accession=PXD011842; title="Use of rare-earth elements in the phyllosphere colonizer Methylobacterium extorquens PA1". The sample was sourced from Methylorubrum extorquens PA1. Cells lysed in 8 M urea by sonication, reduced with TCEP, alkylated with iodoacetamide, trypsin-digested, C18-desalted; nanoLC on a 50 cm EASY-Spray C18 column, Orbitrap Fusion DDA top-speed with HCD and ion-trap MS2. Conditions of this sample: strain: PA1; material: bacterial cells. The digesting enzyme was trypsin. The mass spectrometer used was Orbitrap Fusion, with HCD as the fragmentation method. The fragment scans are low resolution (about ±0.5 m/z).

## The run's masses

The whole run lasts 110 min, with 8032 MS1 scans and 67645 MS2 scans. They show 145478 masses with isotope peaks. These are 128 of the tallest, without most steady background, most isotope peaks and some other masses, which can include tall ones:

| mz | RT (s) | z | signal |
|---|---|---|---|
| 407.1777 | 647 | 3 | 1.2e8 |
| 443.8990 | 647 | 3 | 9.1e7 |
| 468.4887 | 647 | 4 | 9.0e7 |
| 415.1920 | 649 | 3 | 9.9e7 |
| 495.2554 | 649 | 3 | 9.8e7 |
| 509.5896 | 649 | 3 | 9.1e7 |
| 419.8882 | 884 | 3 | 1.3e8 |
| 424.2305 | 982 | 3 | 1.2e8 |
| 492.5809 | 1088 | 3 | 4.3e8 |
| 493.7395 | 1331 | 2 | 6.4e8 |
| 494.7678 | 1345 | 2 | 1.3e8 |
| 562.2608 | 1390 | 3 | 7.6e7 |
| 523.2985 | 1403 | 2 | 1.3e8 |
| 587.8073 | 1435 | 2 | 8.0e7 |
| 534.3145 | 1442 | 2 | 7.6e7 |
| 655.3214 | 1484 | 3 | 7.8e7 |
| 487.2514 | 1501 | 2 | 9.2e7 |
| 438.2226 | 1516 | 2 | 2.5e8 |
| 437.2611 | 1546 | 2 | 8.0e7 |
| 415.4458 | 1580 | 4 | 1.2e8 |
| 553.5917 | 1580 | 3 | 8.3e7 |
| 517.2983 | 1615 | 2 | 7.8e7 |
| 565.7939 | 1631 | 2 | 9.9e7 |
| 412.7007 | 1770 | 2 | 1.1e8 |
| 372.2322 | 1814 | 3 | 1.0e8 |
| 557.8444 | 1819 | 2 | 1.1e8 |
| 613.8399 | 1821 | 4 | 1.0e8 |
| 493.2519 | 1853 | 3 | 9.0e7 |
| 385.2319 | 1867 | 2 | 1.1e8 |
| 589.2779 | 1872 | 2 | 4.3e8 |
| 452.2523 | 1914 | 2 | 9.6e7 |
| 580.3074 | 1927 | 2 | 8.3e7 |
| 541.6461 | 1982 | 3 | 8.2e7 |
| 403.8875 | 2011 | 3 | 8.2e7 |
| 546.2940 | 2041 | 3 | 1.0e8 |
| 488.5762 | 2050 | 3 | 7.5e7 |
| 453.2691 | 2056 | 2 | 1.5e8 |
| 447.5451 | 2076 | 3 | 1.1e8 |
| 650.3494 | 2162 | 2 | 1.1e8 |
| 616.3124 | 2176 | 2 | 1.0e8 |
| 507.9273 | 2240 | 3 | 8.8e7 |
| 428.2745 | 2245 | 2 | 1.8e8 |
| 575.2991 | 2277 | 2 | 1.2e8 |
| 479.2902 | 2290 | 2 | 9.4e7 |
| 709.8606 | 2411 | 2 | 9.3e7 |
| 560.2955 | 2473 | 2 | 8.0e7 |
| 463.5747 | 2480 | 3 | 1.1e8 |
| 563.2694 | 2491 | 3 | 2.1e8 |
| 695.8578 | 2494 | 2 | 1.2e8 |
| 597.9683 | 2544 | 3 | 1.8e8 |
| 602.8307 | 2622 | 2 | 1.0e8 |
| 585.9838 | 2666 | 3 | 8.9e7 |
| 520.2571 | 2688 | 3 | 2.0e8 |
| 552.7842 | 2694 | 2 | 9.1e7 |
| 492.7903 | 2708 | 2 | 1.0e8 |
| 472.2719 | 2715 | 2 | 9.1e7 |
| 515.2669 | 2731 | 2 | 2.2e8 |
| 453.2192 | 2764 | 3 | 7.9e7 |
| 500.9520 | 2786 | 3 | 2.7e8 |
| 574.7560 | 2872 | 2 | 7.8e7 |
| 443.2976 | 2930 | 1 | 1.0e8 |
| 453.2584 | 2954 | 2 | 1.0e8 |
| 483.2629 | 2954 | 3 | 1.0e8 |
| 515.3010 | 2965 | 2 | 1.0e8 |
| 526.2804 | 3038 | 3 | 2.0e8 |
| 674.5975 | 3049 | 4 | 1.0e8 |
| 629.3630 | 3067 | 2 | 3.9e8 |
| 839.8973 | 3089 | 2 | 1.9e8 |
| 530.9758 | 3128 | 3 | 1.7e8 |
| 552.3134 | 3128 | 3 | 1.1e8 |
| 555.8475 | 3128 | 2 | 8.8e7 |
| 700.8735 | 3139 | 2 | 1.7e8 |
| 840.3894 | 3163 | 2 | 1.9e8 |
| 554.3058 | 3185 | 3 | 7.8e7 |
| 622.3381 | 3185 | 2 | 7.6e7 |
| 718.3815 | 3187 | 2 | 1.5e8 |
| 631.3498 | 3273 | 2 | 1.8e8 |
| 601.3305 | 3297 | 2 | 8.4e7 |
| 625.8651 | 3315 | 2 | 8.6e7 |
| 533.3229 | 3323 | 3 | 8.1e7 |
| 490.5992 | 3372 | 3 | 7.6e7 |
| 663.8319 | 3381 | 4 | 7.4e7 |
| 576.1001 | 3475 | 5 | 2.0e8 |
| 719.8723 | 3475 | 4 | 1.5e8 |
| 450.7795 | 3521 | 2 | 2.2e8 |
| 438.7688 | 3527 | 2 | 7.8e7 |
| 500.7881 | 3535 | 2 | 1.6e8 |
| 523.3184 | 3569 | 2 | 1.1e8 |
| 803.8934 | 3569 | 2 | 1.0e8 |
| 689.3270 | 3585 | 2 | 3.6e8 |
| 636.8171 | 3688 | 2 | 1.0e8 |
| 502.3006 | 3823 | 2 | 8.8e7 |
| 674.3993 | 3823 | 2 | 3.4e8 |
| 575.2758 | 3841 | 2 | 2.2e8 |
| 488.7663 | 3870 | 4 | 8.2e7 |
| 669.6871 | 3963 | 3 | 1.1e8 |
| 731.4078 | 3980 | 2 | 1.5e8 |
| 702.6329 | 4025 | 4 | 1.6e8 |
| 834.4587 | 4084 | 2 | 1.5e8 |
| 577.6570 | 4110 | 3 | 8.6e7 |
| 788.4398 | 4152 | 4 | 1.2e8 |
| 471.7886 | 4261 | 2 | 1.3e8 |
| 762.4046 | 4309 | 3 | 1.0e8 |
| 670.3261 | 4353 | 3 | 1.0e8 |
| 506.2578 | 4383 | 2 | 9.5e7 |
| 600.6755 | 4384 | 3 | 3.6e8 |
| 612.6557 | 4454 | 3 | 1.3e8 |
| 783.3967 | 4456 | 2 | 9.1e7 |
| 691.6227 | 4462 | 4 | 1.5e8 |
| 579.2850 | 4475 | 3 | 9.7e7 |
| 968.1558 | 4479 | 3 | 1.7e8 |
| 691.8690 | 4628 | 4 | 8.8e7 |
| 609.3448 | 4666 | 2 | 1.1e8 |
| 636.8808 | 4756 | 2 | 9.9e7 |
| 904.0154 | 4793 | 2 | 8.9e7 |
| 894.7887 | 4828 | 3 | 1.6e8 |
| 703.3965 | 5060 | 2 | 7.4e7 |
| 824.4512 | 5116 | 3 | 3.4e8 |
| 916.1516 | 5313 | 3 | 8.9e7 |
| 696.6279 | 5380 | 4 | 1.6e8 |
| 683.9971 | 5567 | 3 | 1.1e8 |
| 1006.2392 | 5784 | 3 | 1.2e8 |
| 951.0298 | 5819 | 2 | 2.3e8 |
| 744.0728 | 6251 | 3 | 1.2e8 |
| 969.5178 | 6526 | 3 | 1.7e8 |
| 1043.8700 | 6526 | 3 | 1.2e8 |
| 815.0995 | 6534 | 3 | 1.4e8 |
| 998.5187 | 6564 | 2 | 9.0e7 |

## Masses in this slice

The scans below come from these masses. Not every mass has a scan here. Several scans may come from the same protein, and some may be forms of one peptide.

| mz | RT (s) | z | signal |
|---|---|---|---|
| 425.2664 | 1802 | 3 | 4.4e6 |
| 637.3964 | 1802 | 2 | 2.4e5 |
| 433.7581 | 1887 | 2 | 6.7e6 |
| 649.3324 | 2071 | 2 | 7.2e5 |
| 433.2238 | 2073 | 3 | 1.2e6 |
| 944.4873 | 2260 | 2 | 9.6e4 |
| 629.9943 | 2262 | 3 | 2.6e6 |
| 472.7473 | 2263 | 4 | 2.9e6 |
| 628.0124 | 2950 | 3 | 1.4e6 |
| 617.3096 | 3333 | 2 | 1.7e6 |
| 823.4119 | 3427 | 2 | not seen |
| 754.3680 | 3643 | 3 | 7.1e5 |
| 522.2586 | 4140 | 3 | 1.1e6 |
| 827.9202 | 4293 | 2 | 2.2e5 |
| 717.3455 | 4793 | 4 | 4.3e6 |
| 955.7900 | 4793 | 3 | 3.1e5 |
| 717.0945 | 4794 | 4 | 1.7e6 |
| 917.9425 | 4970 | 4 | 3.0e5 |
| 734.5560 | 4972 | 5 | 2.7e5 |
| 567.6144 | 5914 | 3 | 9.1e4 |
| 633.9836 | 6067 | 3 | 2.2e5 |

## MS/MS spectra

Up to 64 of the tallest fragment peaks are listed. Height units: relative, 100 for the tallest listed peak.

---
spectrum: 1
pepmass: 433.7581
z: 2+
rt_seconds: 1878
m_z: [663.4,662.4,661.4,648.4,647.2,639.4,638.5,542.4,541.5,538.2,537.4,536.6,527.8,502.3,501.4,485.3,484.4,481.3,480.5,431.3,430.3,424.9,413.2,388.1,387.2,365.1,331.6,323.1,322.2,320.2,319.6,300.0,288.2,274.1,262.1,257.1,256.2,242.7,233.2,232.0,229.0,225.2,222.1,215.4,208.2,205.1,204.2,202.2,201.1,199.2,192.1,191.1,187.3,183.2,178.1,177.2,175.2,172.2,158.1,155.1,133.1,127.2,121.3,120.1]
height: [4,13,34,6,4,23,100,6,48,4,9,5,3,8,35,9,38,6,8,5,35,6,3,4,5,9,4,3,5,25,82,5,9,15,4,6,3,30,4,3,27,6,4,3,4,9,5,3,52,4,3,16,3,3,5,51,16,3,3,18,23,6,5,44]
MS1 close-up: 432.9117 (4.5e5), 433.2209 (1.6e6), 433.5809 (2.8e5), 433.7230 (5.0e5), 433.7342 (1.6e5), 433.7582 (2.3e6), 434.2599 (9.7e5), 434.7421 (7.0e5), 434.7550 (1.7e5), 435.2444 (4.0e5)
Candidate peptides:
  VEPGPVLR (99%)
Protein: MxaR protein, predicted ATPase (mxaR, A0A2N9AKL9, Methylorubrum extorquens)
Fragment assignments: 175.2 = y1 | 201.1 = a2 | 229.0 = b2 | 242.7 = y4++ | 288.2 = y2 | 319.6 = y6++ | 365.1 = b4-H2O | 387.2 = y3 | 480.5 = b5 | 484.4 = y4 | 485.3 = y4 isotope | 541.5 = y5 | 542.4 = y5 isotope | 638.5 = y6 | 639.4 = y6 isotope

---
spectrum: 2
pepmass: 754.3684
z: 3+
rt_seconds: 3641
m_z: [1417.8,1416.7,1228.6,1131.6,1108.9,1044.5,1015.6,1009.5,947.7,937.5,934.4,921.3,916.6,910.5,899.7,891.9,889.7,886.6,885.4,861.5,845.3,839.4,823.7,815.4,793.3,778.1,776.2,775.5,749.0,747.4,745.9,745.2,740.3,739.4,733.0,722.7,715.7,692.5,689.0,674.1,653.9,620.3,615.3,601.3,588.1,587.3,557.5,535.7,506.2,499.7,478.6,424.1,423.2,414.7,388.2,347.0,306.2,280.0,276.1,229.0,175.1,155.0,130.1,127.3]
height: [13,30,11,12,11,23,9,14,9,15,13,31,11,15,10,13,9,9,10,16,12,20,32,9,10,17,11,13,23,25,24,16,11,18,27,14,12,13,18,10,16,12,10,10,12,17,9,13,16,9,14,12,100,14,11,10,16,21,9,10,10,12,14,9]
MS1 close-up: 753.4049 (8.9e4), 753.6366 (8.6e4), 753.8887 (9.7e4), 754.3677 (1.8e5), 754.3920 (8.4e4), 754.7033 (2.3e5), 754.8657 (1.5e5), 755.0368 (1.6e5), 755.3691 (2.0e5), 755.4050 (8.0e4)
Candidate peptides:
  MNTLRPGDAMLTDWRDAAAR (90%)
Protein: MxaR protein, predicted ATPase (mxaR, A0A2N9AKL9, Methylorubrum extorquens)
Fragment assignments: 175.1 = y1 | 229.0 = b2-NH3 or y2-NH3 | 347.0 = b3 | 388.2 = y4 | 423.2 = y7++ | 689.0 = y12++ | 823.7 = y15++ | 845.3 = y7 | 885.4 = b8 | 937.5 = b16++ | 1044.5 = y9-NH3 or b19++ | 1416.7 = b13 | 1417.8 = b13 isotope

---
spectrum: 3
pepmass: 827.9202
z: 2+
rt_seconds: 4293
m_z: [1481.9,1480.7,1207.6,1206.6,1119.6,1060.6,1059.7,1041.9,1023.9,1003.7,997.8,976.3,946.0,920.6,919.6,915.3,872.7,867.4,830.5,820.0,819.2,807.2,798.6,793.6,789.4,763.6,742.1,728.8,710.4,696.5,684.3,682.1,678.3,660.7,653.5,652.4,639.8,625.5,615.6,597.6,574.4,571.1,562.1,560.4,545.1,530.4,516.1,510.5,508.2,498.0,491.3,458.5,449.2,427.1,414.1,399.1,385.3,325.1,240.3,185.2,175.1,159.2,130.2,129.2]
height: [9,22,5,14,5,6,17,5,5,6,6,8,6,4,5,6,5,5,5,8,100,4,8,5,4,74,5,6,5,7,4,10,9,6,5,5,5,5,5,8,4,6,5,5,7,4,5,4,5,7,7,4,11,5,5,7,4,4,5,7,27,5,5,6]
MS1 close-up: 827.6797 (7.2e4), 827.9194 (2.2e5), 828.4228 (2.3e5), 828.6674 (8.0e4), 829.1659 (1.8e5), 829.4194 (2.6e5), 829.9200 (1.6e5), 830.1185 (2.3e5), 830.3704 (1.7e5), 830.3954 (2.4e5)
Candidate peptides:
  EYRFPNLQVFADR (99%)
Protein: MxaR protein, predicted ATPase (mxaR, A0A2N9AKL9, Methylorubrum extorquens)
Fragment assignments: 175.1 = y1 | 449.2 = b3 | 491.3 = y4-NH3 | 508.2 = y4 | 530.4 = y9++ | 682.1 = y11++ | 763.6 = y12++ | 789.4 = b6-H2O | 819.2 = parent-H2O++ | 830.5 = y7-H2O | 1059.7 = y9 | 1060.6 = y9 isotope | 1119.6 = a9 | 1206.6 = y10 | 1207.6 = y10 isotope | 1480.7 = b12 | 1481.9 = b12 isotope

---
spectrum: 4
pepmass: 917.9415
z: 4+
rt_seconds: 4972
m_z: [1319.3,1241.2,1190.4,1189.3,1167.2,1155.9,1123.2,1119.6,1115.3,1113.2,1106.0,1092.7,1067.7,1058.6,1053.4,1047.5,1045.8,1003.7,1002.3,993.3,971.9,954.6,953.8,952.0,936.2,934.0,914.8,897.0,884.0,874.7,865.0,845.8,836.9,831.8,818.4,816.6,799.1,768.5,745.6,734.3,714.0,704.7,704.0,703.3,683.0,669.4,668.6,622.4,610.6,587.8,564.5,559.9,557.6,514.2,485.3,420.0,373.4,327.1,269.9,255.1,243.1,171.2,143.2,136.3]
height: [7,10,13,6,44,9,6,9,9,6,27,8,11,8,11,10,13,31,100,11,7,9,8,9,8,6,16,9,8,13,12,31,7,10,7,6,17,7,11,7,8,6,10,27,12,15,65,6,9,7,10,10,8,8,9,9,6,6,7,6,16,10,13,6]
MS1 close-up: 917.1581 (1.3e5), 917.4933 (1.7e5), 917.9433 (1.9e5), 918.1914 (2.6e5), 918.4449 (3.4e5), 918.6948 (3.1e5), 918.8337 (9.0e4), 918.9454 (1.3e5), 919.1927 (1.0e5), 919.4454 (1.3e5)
Candidate peptides:
  GLGGAYERVEGTVDMMPTDLIYHTYLGEDGRPR (90%)
Protein: MxaR protein, predicted ATPase (mxaR, A0A2N9AKL9, Methylorubrum extorquens)
Fragment assignments: 136.3 = imm. Y | 143.2 = a2 or b4++ | 171.2 = b2 | 243.1 = y4++ | 255.1 = y2-NH3 | 485.3 = y4 | 668.6 = y17+++ | 703.3 = b14++ | 845.8 = y14++ | 953.8 = y16++ | 1002.3 = y17++ | 1047.5 = b20++ | 1058.6 = y18-H2O++ | 1067.7 = y18++ | 1167.2 = y31+++ | 1190.4 = b12 or y20++ | 1319.3 = y23++

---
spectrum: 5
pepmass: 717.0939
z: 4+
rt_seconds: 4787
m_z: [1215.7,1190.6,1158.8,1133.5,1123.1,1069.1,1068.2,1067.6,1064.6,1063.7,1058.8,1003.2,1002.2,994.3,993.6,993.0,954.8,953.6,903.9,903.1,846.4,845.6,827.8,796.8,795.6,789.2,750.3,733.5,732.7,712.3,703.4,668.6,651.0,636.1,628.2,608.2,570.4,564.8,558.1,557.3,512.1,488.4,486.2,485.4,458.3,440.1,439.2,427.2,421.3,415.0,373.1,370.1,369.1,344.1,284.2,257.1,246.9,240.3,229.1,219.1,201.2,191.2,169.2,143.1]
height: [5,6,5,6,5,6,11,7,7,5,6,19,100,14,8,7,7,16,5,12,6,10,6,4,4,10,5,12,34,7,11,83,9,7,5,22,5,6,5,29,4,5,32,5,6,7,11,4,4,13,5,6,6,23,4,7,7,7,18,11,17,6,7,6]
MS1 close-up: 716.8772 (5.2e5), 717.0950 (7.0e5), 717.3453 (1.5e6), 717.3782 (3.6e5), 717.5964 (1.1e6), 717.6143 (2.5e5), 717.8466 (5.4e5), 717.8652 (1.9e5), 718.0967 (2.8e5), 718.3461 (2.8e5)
Compared with scan 4, this peptide measures about 803.39 Da lighter. Shared peaks include scan 4's y4, y14++, y16++, y17++, y17+++ and y18++.
Candidate peptides:
  VEGTVDMMPTDLIYHTYLGEDGRPR (99%)
Protein: MxaR protein, predicted ATPase (mxaR, A0A2N9AKL9, Methylorubrum extorquens)
Fragment assignments: 201.2 = a2 | 229.1 = b2 | 369.1 = b4-H2O | 485.4 = y4 | 486.2 = b5 | 651.0 = y11++ | 668.6 = y17+++ | 732.7 = y12++ | 789.2 = y13++ | 845.6 = y14++ | 903.1 = y15++ | 953.6 = y16++ | 1002.2 = y17++ | 1067.6 = y18++ | 1190.6 = y20++

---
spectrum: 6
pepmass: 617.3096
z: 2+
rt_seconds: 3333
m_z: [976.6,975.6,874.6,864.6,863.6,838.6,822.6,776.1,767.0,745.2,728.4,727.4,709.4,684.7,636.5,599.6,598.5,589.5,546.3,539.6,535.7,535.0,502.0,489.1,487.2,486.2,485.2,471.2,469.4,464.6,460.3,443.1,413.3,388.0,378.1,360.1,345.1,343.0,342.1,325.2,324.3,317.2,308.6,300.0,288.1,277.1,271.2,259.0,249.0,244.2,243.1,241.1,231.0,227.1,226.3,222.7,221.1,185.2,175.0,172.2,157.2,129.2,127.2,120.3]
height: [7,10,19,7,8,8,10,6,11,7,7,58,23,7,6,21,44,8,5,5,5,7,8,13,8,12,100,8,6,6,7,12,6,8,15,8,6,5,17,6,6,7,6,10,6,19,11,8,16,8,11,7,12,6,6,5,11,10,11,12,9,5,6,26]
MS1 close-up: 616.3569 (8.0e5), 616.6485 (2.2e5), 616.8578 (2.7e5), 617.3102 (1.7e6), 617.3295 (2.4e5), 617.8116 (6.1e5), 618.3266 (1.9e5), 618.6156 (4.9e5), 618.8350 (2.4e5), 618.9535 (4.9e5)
Candidate peptides:
  EETFELPAAAR (99%)
Protein: MxaR protein, predicted ATPase (mxaR, A0A2N9AKL9, Methylorubrum extorquens)
Fragment assignments: 120.3 = imm. F | 157.2 = y1-H2O | 175.0 = y1 | 231.0 = a2 | 241.1 = b2-H2O | 243.1 = y5++ | 259.0 = b2 | 317.2 = y3 | 342.1 = b3-H2O | 360.1 = b3 | 485.2 = y5 | 486.2 = y5 isotope | 598.5 = y6 | 599.6 = y6 isotope | 709.4 = y7-H2O | 727.4 = y7 | 728.4 = y7 isotope | 874.6 = y8 | 975.6 = y9 | 976.6 = y9 isotope

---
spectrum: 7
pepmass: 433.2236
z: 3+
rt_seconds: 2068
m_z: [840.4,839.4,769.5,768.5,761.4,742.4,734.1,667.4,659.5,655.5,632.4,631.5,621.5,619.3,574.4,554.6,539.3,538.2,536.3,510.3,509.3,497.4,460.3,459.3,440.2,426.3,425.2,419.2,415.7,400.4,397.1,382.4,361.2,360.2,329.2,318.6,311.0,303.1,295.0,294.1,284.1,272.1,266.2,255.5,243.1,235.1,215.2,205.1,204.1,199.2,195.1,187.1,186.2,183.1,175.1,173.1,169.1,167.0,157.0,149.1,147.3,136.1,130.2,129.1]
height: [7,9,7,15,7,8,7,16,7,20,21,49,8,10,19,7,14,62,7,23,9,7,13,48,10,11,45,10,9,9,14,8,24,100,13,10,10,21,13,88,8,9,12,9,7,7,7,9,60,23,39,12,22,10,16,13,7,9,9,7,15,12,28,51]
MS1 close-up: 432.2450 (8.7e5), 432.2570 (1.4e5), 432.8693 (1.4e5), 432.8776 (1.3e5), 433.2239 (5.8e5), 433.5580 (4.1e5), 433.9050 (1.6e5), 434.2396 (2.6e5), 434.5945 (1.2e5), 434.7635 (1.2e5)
Candidate peptides:
  GHVMLEGDVGVGK (99%)
Protein: MxaR protein, predicted ATPase (mxaR, A0A2N9AKL9, Methylorubrum extorquens)
Fragment assignments: 129.1 = y1-H2O | 147.3 = y1 | 167.0 = a2 | 186.2 = y2-H2O | 195.1 = b2 | 204.1 = y2 | 266.2 = a3 | 294.1 = b3 | 303.1 = y3 | 360.2 = y4 | 361.2 = y4 isotope | 425.2 = b4 | 426.3 = b4 isotope | 459.3 = y5 | 460.3 = y5 isotope | 538.2 = b5 | 539.3 = b5 isotope | 574.4 = y6 | 631.5 = y7 | 632.4 = y7 isotope | 667.4 = b6 | 839.4 = b8

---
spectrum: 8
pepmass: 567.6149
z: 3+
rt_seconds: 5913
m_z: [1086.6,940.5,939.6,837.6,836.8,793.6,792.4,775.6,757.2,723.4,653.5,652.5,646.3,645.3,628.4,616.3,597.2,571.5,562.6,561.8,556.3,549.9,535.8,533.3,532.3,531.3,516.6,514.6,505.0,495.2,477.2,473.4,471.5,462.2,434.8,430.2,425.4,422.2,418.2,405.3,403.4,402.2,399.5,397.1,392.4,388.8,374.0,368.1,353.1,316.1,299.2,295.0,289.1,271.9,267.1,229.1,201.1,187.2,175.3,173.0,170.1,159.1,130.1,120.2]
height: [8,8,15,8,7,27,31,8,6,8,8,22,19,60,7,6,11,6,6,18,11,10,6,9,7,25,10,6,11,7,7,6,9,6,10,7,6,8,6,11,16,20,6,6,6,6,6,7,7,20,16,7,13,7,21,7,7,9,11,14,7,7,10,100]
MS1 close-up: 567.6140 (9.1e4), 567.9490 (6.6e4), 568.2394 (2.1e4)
Candidate peptides:
  AEDLSVFFFNEINR (99%)
Protein: MxaR protein, predicted ATPase (mxaR, A0A2N9AKL9, Methylorubrum extorquens)
Fragment assignments: 120.2 = imm. F | 173.0 = a2 | 175.3 = y1 | 201.1 = b2 | 289.1 = y2 | 316.1 = b3 | 402.2 = y3 | 531.3 = y4 | 532.3 = y4 isotope | 561.8 = parent-H2O+++ | 597.2 = b6-H2O | 645.3 = y5 | 646.3 = y5 isotope | 792.4 = y6 | 939.6 = y7 | 940.5 = y7 isotope | 1086.6 = y8

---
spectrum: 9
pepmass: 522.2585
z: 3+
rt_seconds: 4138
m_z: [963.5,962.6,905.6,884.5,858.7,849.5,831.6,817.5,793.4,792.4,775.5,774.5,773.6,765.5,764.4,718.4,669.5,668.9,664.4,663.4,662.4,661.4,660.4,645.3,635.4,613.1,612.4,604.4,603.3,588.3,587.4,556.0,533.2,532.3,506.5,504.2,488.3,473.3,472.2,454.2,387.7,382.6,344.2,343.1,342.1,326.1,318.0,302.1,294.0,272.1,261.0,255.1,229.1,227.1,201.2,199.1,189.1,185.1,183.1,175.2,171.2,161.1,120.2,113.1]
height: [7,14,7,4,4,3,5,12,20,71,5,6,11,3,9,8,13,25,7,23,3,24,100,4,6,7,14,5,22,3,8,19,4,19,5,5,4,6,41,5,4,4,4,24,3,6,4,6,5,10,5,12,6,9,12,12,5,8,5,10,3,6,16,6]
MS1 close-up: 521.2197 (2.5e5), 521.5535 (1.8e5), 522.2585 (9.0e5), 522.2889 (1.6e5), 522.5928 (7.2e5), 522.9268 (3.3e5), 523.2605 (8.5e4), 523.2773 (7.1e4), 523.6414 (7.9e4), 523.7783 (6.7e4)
Candidate peptides:
  DRFLMEIGMEAPR (99%)
Protein: MxaR protein, predicted ATPase (mxaR, A0A2N9AKL9, Methylorubrum extorquens)
Fragment assignments: 120.2 = imm. F | 175.2 = y1 | 255.1 = b2-NH3 or y2-NH3 | 272.1 = b2 or y2 | 302.1 = y5++ | 326.1 = y3-NH3 | 343.1 = y3 | 454.2 = y4-H2O | 472.2 = y4 | 473.3 = y4 isotope | 532.3 = b4 | 533.2 = b4 isotope | 603.3 = y5 | 604.4 = y5 isotope | 645.3 = b5-H2O | 660.4 = y6 | 661.4 = y6 isotope | 663.4 = b5 | 664.4 = b5 isotope | 792.4 = b6 | 793.4 = b6 isotope | 905.6 = b7 | 962.6 = b8 | 963.5 = b8 isotope

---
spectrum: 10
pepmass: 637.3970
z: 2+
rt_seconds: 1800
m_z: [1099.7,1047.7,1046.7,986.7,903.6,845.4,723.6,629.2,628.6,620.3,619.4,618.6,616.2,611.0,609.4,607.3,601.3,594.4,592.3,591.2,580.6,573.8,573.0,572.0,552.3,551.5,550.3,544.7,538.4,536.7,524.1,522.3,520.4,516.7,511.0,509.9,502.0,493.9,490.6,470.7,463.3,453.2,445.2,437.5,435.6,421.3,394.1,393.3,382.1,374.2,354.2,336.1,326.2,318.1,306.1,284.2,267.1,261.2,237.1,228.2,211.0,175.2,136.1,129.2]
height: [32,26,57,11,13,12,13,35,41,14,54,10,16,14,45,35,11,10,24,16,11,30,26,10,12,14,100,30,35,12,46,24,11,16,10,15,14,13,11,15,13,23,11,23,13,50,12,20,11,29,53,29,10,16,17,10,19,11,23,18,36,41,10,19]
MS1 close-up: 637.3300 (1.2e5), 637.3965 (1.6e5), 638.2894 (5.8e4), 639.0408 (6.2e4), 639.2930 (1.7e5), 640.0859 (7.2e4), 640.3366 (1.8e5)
Candidate peptides:
  ARPQVHALLLR (95%)
Protein: MxaR protein, predicted ATPase (mxaR, A0A2N9AKL9, Methylorubrum extorquens)
Fragment assignments: 175.2 = y1 | 211.0 = b2-NH3 | 228.2 = b2 | 453.2 = b4 | 524.1 = y9++ | 550.3 = b10++ | 552.3 = b5 | 628.6 = parent-H2O++ | 986.7 = b9 | 1046.7 = y9 | 1047.7 = y9 isotope | 1099.7 = b10

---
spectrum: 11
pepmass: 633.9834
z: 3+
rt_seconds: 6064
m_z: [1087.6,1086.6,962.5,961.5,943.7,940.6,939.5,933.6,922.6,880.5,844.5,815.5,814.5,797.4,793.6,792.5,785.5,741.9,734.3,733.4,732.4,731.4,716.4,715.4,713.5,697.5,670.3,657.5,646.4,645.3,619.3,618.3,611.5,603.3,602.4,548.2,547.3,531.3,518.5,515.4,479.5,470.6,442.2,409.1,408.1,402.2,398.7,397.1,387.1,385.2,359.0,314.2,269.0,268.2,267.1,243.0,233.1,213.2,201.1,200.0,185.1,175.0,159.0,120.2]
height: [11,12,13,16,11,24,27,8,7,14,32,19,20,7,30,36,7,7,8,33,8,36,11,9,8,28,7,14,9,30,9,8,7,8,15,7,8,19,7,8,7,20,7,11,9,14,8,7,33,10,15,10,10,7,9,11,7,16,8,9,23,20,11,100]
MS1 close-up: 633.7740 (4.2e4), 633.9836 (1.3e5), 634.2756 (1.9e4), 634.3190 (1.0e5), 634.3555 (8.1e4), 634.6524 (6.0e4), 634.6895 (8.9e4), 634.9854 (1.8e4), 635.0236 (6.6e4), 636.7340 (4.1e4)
Relative to scan 8, this peptide measures about 199.11 Da heavier. The peaks in common include that scan's y1, y3, y4, y5, y6, y7 and y8. Shifted by that mass: that scan's b3 to 515.4 (b4 here).
Candidate peptides:
  (+43.01)-RAEDLSVFFFNEINR (80%)
  another sequence or form (20%)
Protein: MxaR protein, predicted ATPase (mxaR, A0A2N9AKL9, Methylorubrum extorquens), if the peptide is right
Fragment assignments: 120.2 = imm. F | 175.0 = y1 | 200.0 = b1 | 385.2 = y3-NH3 | 398.7 = b7-H2O++ | 402.2 = y3 | 408.1 = b7++ | 470.6 = y7++ | 515.4 = b4 | 531.3 = y4 | 611.5 = b5-NH3 | 645.3 = y5 | 646.4 = y5 isotope | 715.4 = b6 | 792.5 = y6 | 814.5 = b7 | 939.5 = y7 | 961.5 = b8 | 1086.6 = y8

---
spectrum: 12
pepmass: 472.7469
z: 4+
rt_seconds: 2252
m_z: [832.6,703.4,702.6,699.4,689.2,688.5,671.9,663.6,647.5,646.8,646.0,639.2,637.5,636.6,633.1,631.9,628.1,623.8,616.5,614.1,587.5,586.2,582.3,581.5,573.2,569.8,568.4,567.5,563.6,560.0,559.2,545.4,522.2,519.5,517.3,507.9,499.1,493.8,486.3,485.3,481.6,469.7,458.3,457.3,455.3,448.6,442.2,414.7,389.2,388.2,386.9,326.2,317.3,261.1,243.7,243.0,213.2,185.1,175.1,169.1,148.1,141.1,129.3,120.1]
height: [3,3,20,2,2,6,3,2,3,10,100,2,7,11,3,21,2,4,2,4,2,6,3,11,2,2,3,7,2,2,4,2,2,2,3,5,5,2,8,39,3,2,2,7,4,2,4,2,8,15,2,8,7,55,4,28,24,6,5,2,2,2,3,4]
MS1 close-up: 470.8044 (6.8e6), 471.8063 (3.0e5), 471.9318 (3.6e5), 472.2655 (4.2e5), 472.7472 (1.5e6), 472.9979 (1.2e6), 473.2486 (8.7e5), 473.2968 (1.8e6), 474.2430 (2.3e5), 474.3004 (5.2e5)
Relative to scan 6, the neutral mass is about 654.35 Da heavier. Shared peaks include scan 6's y1, y3 and y5.
Candidate peptides:
  NRVEREETFELPAAAR (99%)
Protein: MxaR protein, predicted ATPase (mxaR, A0A2N9AKL9, Methylorubrum extorquens)
Fragment assignments: 120.1 = imm. F | 175.1 = y1 | 243.0 = y5++ or a2 | 317.3 = y3 | 388.2 = y4 | 485.3 = y5 | 486.3 = y5 isotope | 507.9 = b8++ | 581.5 = b9++ | 646.0 = b10++ | 702.6 = b11++

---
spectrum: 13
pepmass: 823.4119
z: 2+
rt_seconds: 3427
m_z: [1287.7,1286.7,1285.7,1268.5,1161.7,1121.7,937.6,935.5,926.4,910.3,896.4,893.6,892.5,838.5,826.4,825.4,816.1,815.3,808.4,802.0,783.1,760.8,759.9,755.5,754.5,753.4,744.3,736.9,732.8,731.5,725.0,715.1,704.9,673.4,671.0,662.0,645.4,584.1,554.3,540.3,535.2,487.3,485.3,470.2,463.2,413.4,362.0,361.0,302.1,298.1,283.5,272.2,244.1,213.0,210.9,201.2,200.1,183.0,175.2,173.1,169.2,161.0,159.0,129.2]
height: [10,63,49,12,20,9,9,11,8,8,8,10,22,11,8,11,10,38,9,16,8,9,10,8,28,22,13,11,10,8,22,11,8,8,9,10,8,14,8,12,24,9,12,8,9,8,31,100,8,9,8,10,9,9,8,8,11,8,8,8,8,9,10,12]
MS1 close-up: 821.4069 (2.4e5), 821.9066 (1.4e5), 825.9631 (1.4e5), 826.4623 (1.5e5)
Candidate peptides:
  NTLRPGDAMLTDWR (90%)
Protein: MxaR protein, predicted ATPase (mxaR, A0A2N9AKL9, Methylorubrum extorquens)
Fragment assignments: 159.0 = imm. W | 175.2 = y1 | 361.0 = y2 | 362.0 = y2 isotope | 413.4 = b8++ | 485.3 = b4 | 554.3 = a5 | 673.4 = y5-NH3 | 754.5 = b7 | 755.5 = b7 isotope | 808.4 = b8-NH3 | 815.3 = parent-NH3++ | 825.4 = b8 | 892.5 = y7 | 893.6 = y7 isotope | 1161.7 = y10 | 1285.7 = b12

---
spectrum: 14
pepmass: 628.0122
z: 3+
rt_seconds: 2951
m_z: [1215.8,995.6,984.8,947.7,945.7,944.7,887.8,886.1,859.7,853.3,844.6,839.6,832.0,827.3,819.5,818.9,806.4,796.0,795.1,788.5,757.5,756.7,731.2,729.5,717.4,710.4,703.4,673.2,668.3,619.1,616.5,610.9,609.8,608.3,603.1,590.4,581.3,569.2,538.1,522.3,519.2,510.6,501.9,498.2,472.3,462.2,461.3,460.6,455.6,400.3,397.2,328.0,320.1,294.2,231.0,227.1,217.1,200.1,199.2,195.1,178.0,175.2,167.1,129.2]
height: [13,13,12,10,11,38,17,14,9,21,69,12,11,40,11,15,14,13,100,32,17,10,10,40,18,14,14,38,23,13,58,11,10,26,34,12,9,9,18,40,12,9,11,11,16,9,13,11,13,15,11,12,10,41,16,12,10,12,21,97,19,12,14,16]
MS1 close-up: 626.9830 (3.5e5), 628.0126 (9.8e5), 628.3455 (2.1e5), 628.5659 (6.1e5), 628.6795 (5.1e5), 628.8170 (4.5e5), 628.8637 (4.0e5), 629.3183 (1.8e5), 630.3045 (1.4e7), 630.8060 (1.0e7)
Against scan 7, the neutral mass is about 584.37 Da heavier. The peaks in common include that scan's b2 and b3. Moved by the same mass: scan 7's y2 to 788.5 (y7 here), y3 to 887.8 (y8 here), y4 to 944.7 (y9 here), y7 to 1215.8 (y12 here).
Candidate peptides:
  GHVMLEGDVGVGKTTLLR (99%)
Protein: MxaR protein, predicted ATPase (mxaR, A0A2N9AKL9, Methylorubrum extorquens)
Fragment assignments: 167.1 = a2 | 175.2 = y1 | 195.1 = b2 | 294.2 = b3 | 397.2 = a4 | 498.2 = b10++ | 522.3 = y10++ | 608.3 = y12++ | 673.2 = y13++ | 729.5 = y14++ | 788.5 = y7 | 795.1 = y15++ | 844.6 = y16++ | 887.8 = y8 | 944.7 = y9 | 945.7 = y9 isotope | 995.6 = b10 | 1215.8 = y12

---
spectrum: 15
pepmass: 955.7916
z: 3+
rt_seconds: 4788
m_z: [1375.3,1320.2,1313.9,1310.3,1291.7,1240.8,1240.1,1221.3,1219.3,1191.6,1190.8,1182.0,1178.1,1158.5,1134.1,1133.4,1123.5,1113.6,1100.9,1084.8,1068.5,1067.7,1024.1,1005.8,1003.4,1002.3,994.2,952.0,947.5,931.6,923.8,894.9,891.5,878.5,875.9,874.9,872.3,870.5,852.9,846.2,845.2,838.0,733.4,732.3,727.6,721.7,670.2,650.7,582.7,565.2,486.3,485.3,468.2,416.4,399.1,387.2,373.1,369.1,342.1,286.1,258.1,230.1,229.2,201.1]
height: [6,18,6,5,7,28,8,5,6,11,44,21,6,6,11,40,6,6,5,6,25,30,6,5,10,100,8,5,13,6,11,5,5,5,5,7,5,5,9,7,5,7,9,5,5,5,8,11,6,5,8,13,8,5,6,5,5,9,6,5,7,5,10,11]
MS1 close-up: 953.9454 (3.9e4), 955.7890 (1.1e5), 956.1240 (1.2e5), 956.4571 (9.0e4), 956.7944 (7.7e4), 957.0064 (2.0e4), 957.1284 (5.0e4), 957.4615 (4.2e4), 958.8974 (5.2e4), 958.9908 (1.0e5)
The same neutral mass as scan 5, at another charge and at about the same time. The peaks in common include that scan's b2, y4, y11++, y17++, y18++ and y20++.
Candidate peptides:
  VEGTVDMMPTDLIYHTYLGEDGRPR (99%)
Protein: MxaR protein, predicted ATPase (mxaR, A0A2N9AKL9, Methylorubrum extorquens)
Fragment assignments: 201.1 = a2 | 229.2 = b2 | 258.1 = a3 | 286.1 = b3 | 369.1 = b4-H2O | 387.2 = b4 | 485.3 = y4 | 650.7 = y11++ | 1002.3 = y17++ | 1067.7 = y18++ | 1133.4 = y19++ or b20++ | 1158.5 = b11-H2O | 1190.8 = y20++ | 1240.1 = y21++

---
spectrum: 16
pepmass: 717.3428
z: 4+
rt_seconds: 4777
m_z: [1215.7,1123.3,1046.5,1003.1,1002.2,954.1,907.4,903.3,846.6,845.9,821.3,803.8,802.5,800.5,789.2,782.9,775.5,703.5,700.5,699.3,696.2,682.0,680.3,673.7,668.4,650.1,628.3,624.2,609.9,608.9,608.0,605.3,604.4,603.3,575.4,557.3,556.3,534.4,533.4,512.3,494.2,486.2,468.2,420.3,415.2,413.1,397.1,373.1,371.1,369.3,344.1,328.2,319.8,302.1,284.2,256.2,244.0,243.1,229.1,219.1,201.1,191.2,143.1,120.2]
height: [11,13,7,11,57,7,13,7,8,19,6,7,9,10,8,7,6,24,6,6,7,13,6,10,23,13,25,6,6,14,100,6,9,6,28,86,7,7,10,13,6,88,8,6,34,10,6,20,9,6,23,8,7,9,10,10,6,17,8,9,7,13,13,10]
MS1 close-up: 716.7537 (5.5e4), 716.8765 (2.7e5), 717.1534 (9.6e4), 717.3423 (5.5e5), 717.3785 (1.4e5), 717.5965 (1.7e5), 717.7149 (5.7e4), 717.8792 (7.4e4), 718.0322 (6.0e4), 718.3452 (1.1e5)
Candidate peptides: unknown

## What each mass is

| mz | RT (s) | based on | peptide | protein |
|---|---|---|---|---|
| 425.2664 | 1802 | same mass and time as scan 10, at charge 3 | ARPQVHALLLR | mxaR |
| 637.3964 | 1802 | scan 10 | ARPQVHALLLR | mxaR |
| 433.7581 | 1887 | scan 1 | VEPGPVLR | mxaR |
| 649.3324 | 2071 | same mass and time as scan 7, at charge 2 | GHVMLEGDVGVGK | mxaR |
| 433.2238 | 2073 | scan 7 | GHVMLEGDVGVGK | mxaR |
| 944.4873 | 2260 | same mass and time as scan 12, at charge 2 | NRVEREETFELPAAAR | mxaR |
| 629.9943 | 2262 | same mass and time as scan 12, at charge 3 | NRVEREETFELPAAAR | mxaR |
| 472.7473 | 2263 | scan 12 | NRVEREETFELPAAAR | mxaR |
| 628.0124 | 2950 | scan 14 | GHVMLEGDVGVGKTTLLR | mxaR |
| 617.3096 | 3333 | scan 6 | EETFELPAAAR | mxaR |
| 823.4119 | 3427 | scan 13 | NTLRPGDAMLTDWR | mxaR |
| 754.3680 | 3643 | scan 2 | MNTLRPGDAMLTDWRDAAAR | mxaR |
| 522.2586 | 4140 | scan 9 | DRFLMEIGMEAPR | mxaR |
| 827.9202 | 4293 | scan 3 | EYRFPNLQVFADR | mxaR |
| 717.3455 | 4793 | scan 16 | not assigned | - |
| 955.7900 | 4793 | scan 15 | VEGTVDMMPTDLIYHTYLGEDGRPR | mxaR |
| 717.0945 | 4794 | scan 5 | VEGTVDMMPTDLIYHTYLGEDGRPR | mxaR |
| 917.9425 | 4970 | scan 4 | GLGGAYERVEGTVDMMPTDLIYHTYLGEDGRPR | mxaR |
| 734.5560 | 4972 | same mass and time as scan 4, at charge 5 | GLGGAYERVEGTVDMMPTDLIYHTYLGEDGRPR | mxaR |
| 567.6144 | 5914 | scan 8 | AEDLSVFFFNEINR | mxaR |
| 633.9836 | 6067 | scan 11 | (+43.01)-RAEDLSVFFFNEINR (uncertain) | mxaR, if the peptide is right |

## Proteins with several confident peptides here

- Scans 1, 2, 3, 4, 5, 6, 7, 8, 9, 10, 12, 13, 14 and 15: 13 peptides of MxaR protein, predicted ATPase (mxaR, A0A2N9AKL9, Methylorubrum extorquens). These scans cover residues 1-20, 47-64, 69-109, 111-135 and 148-189 of its 343 residues. Scan 11 may belong here too.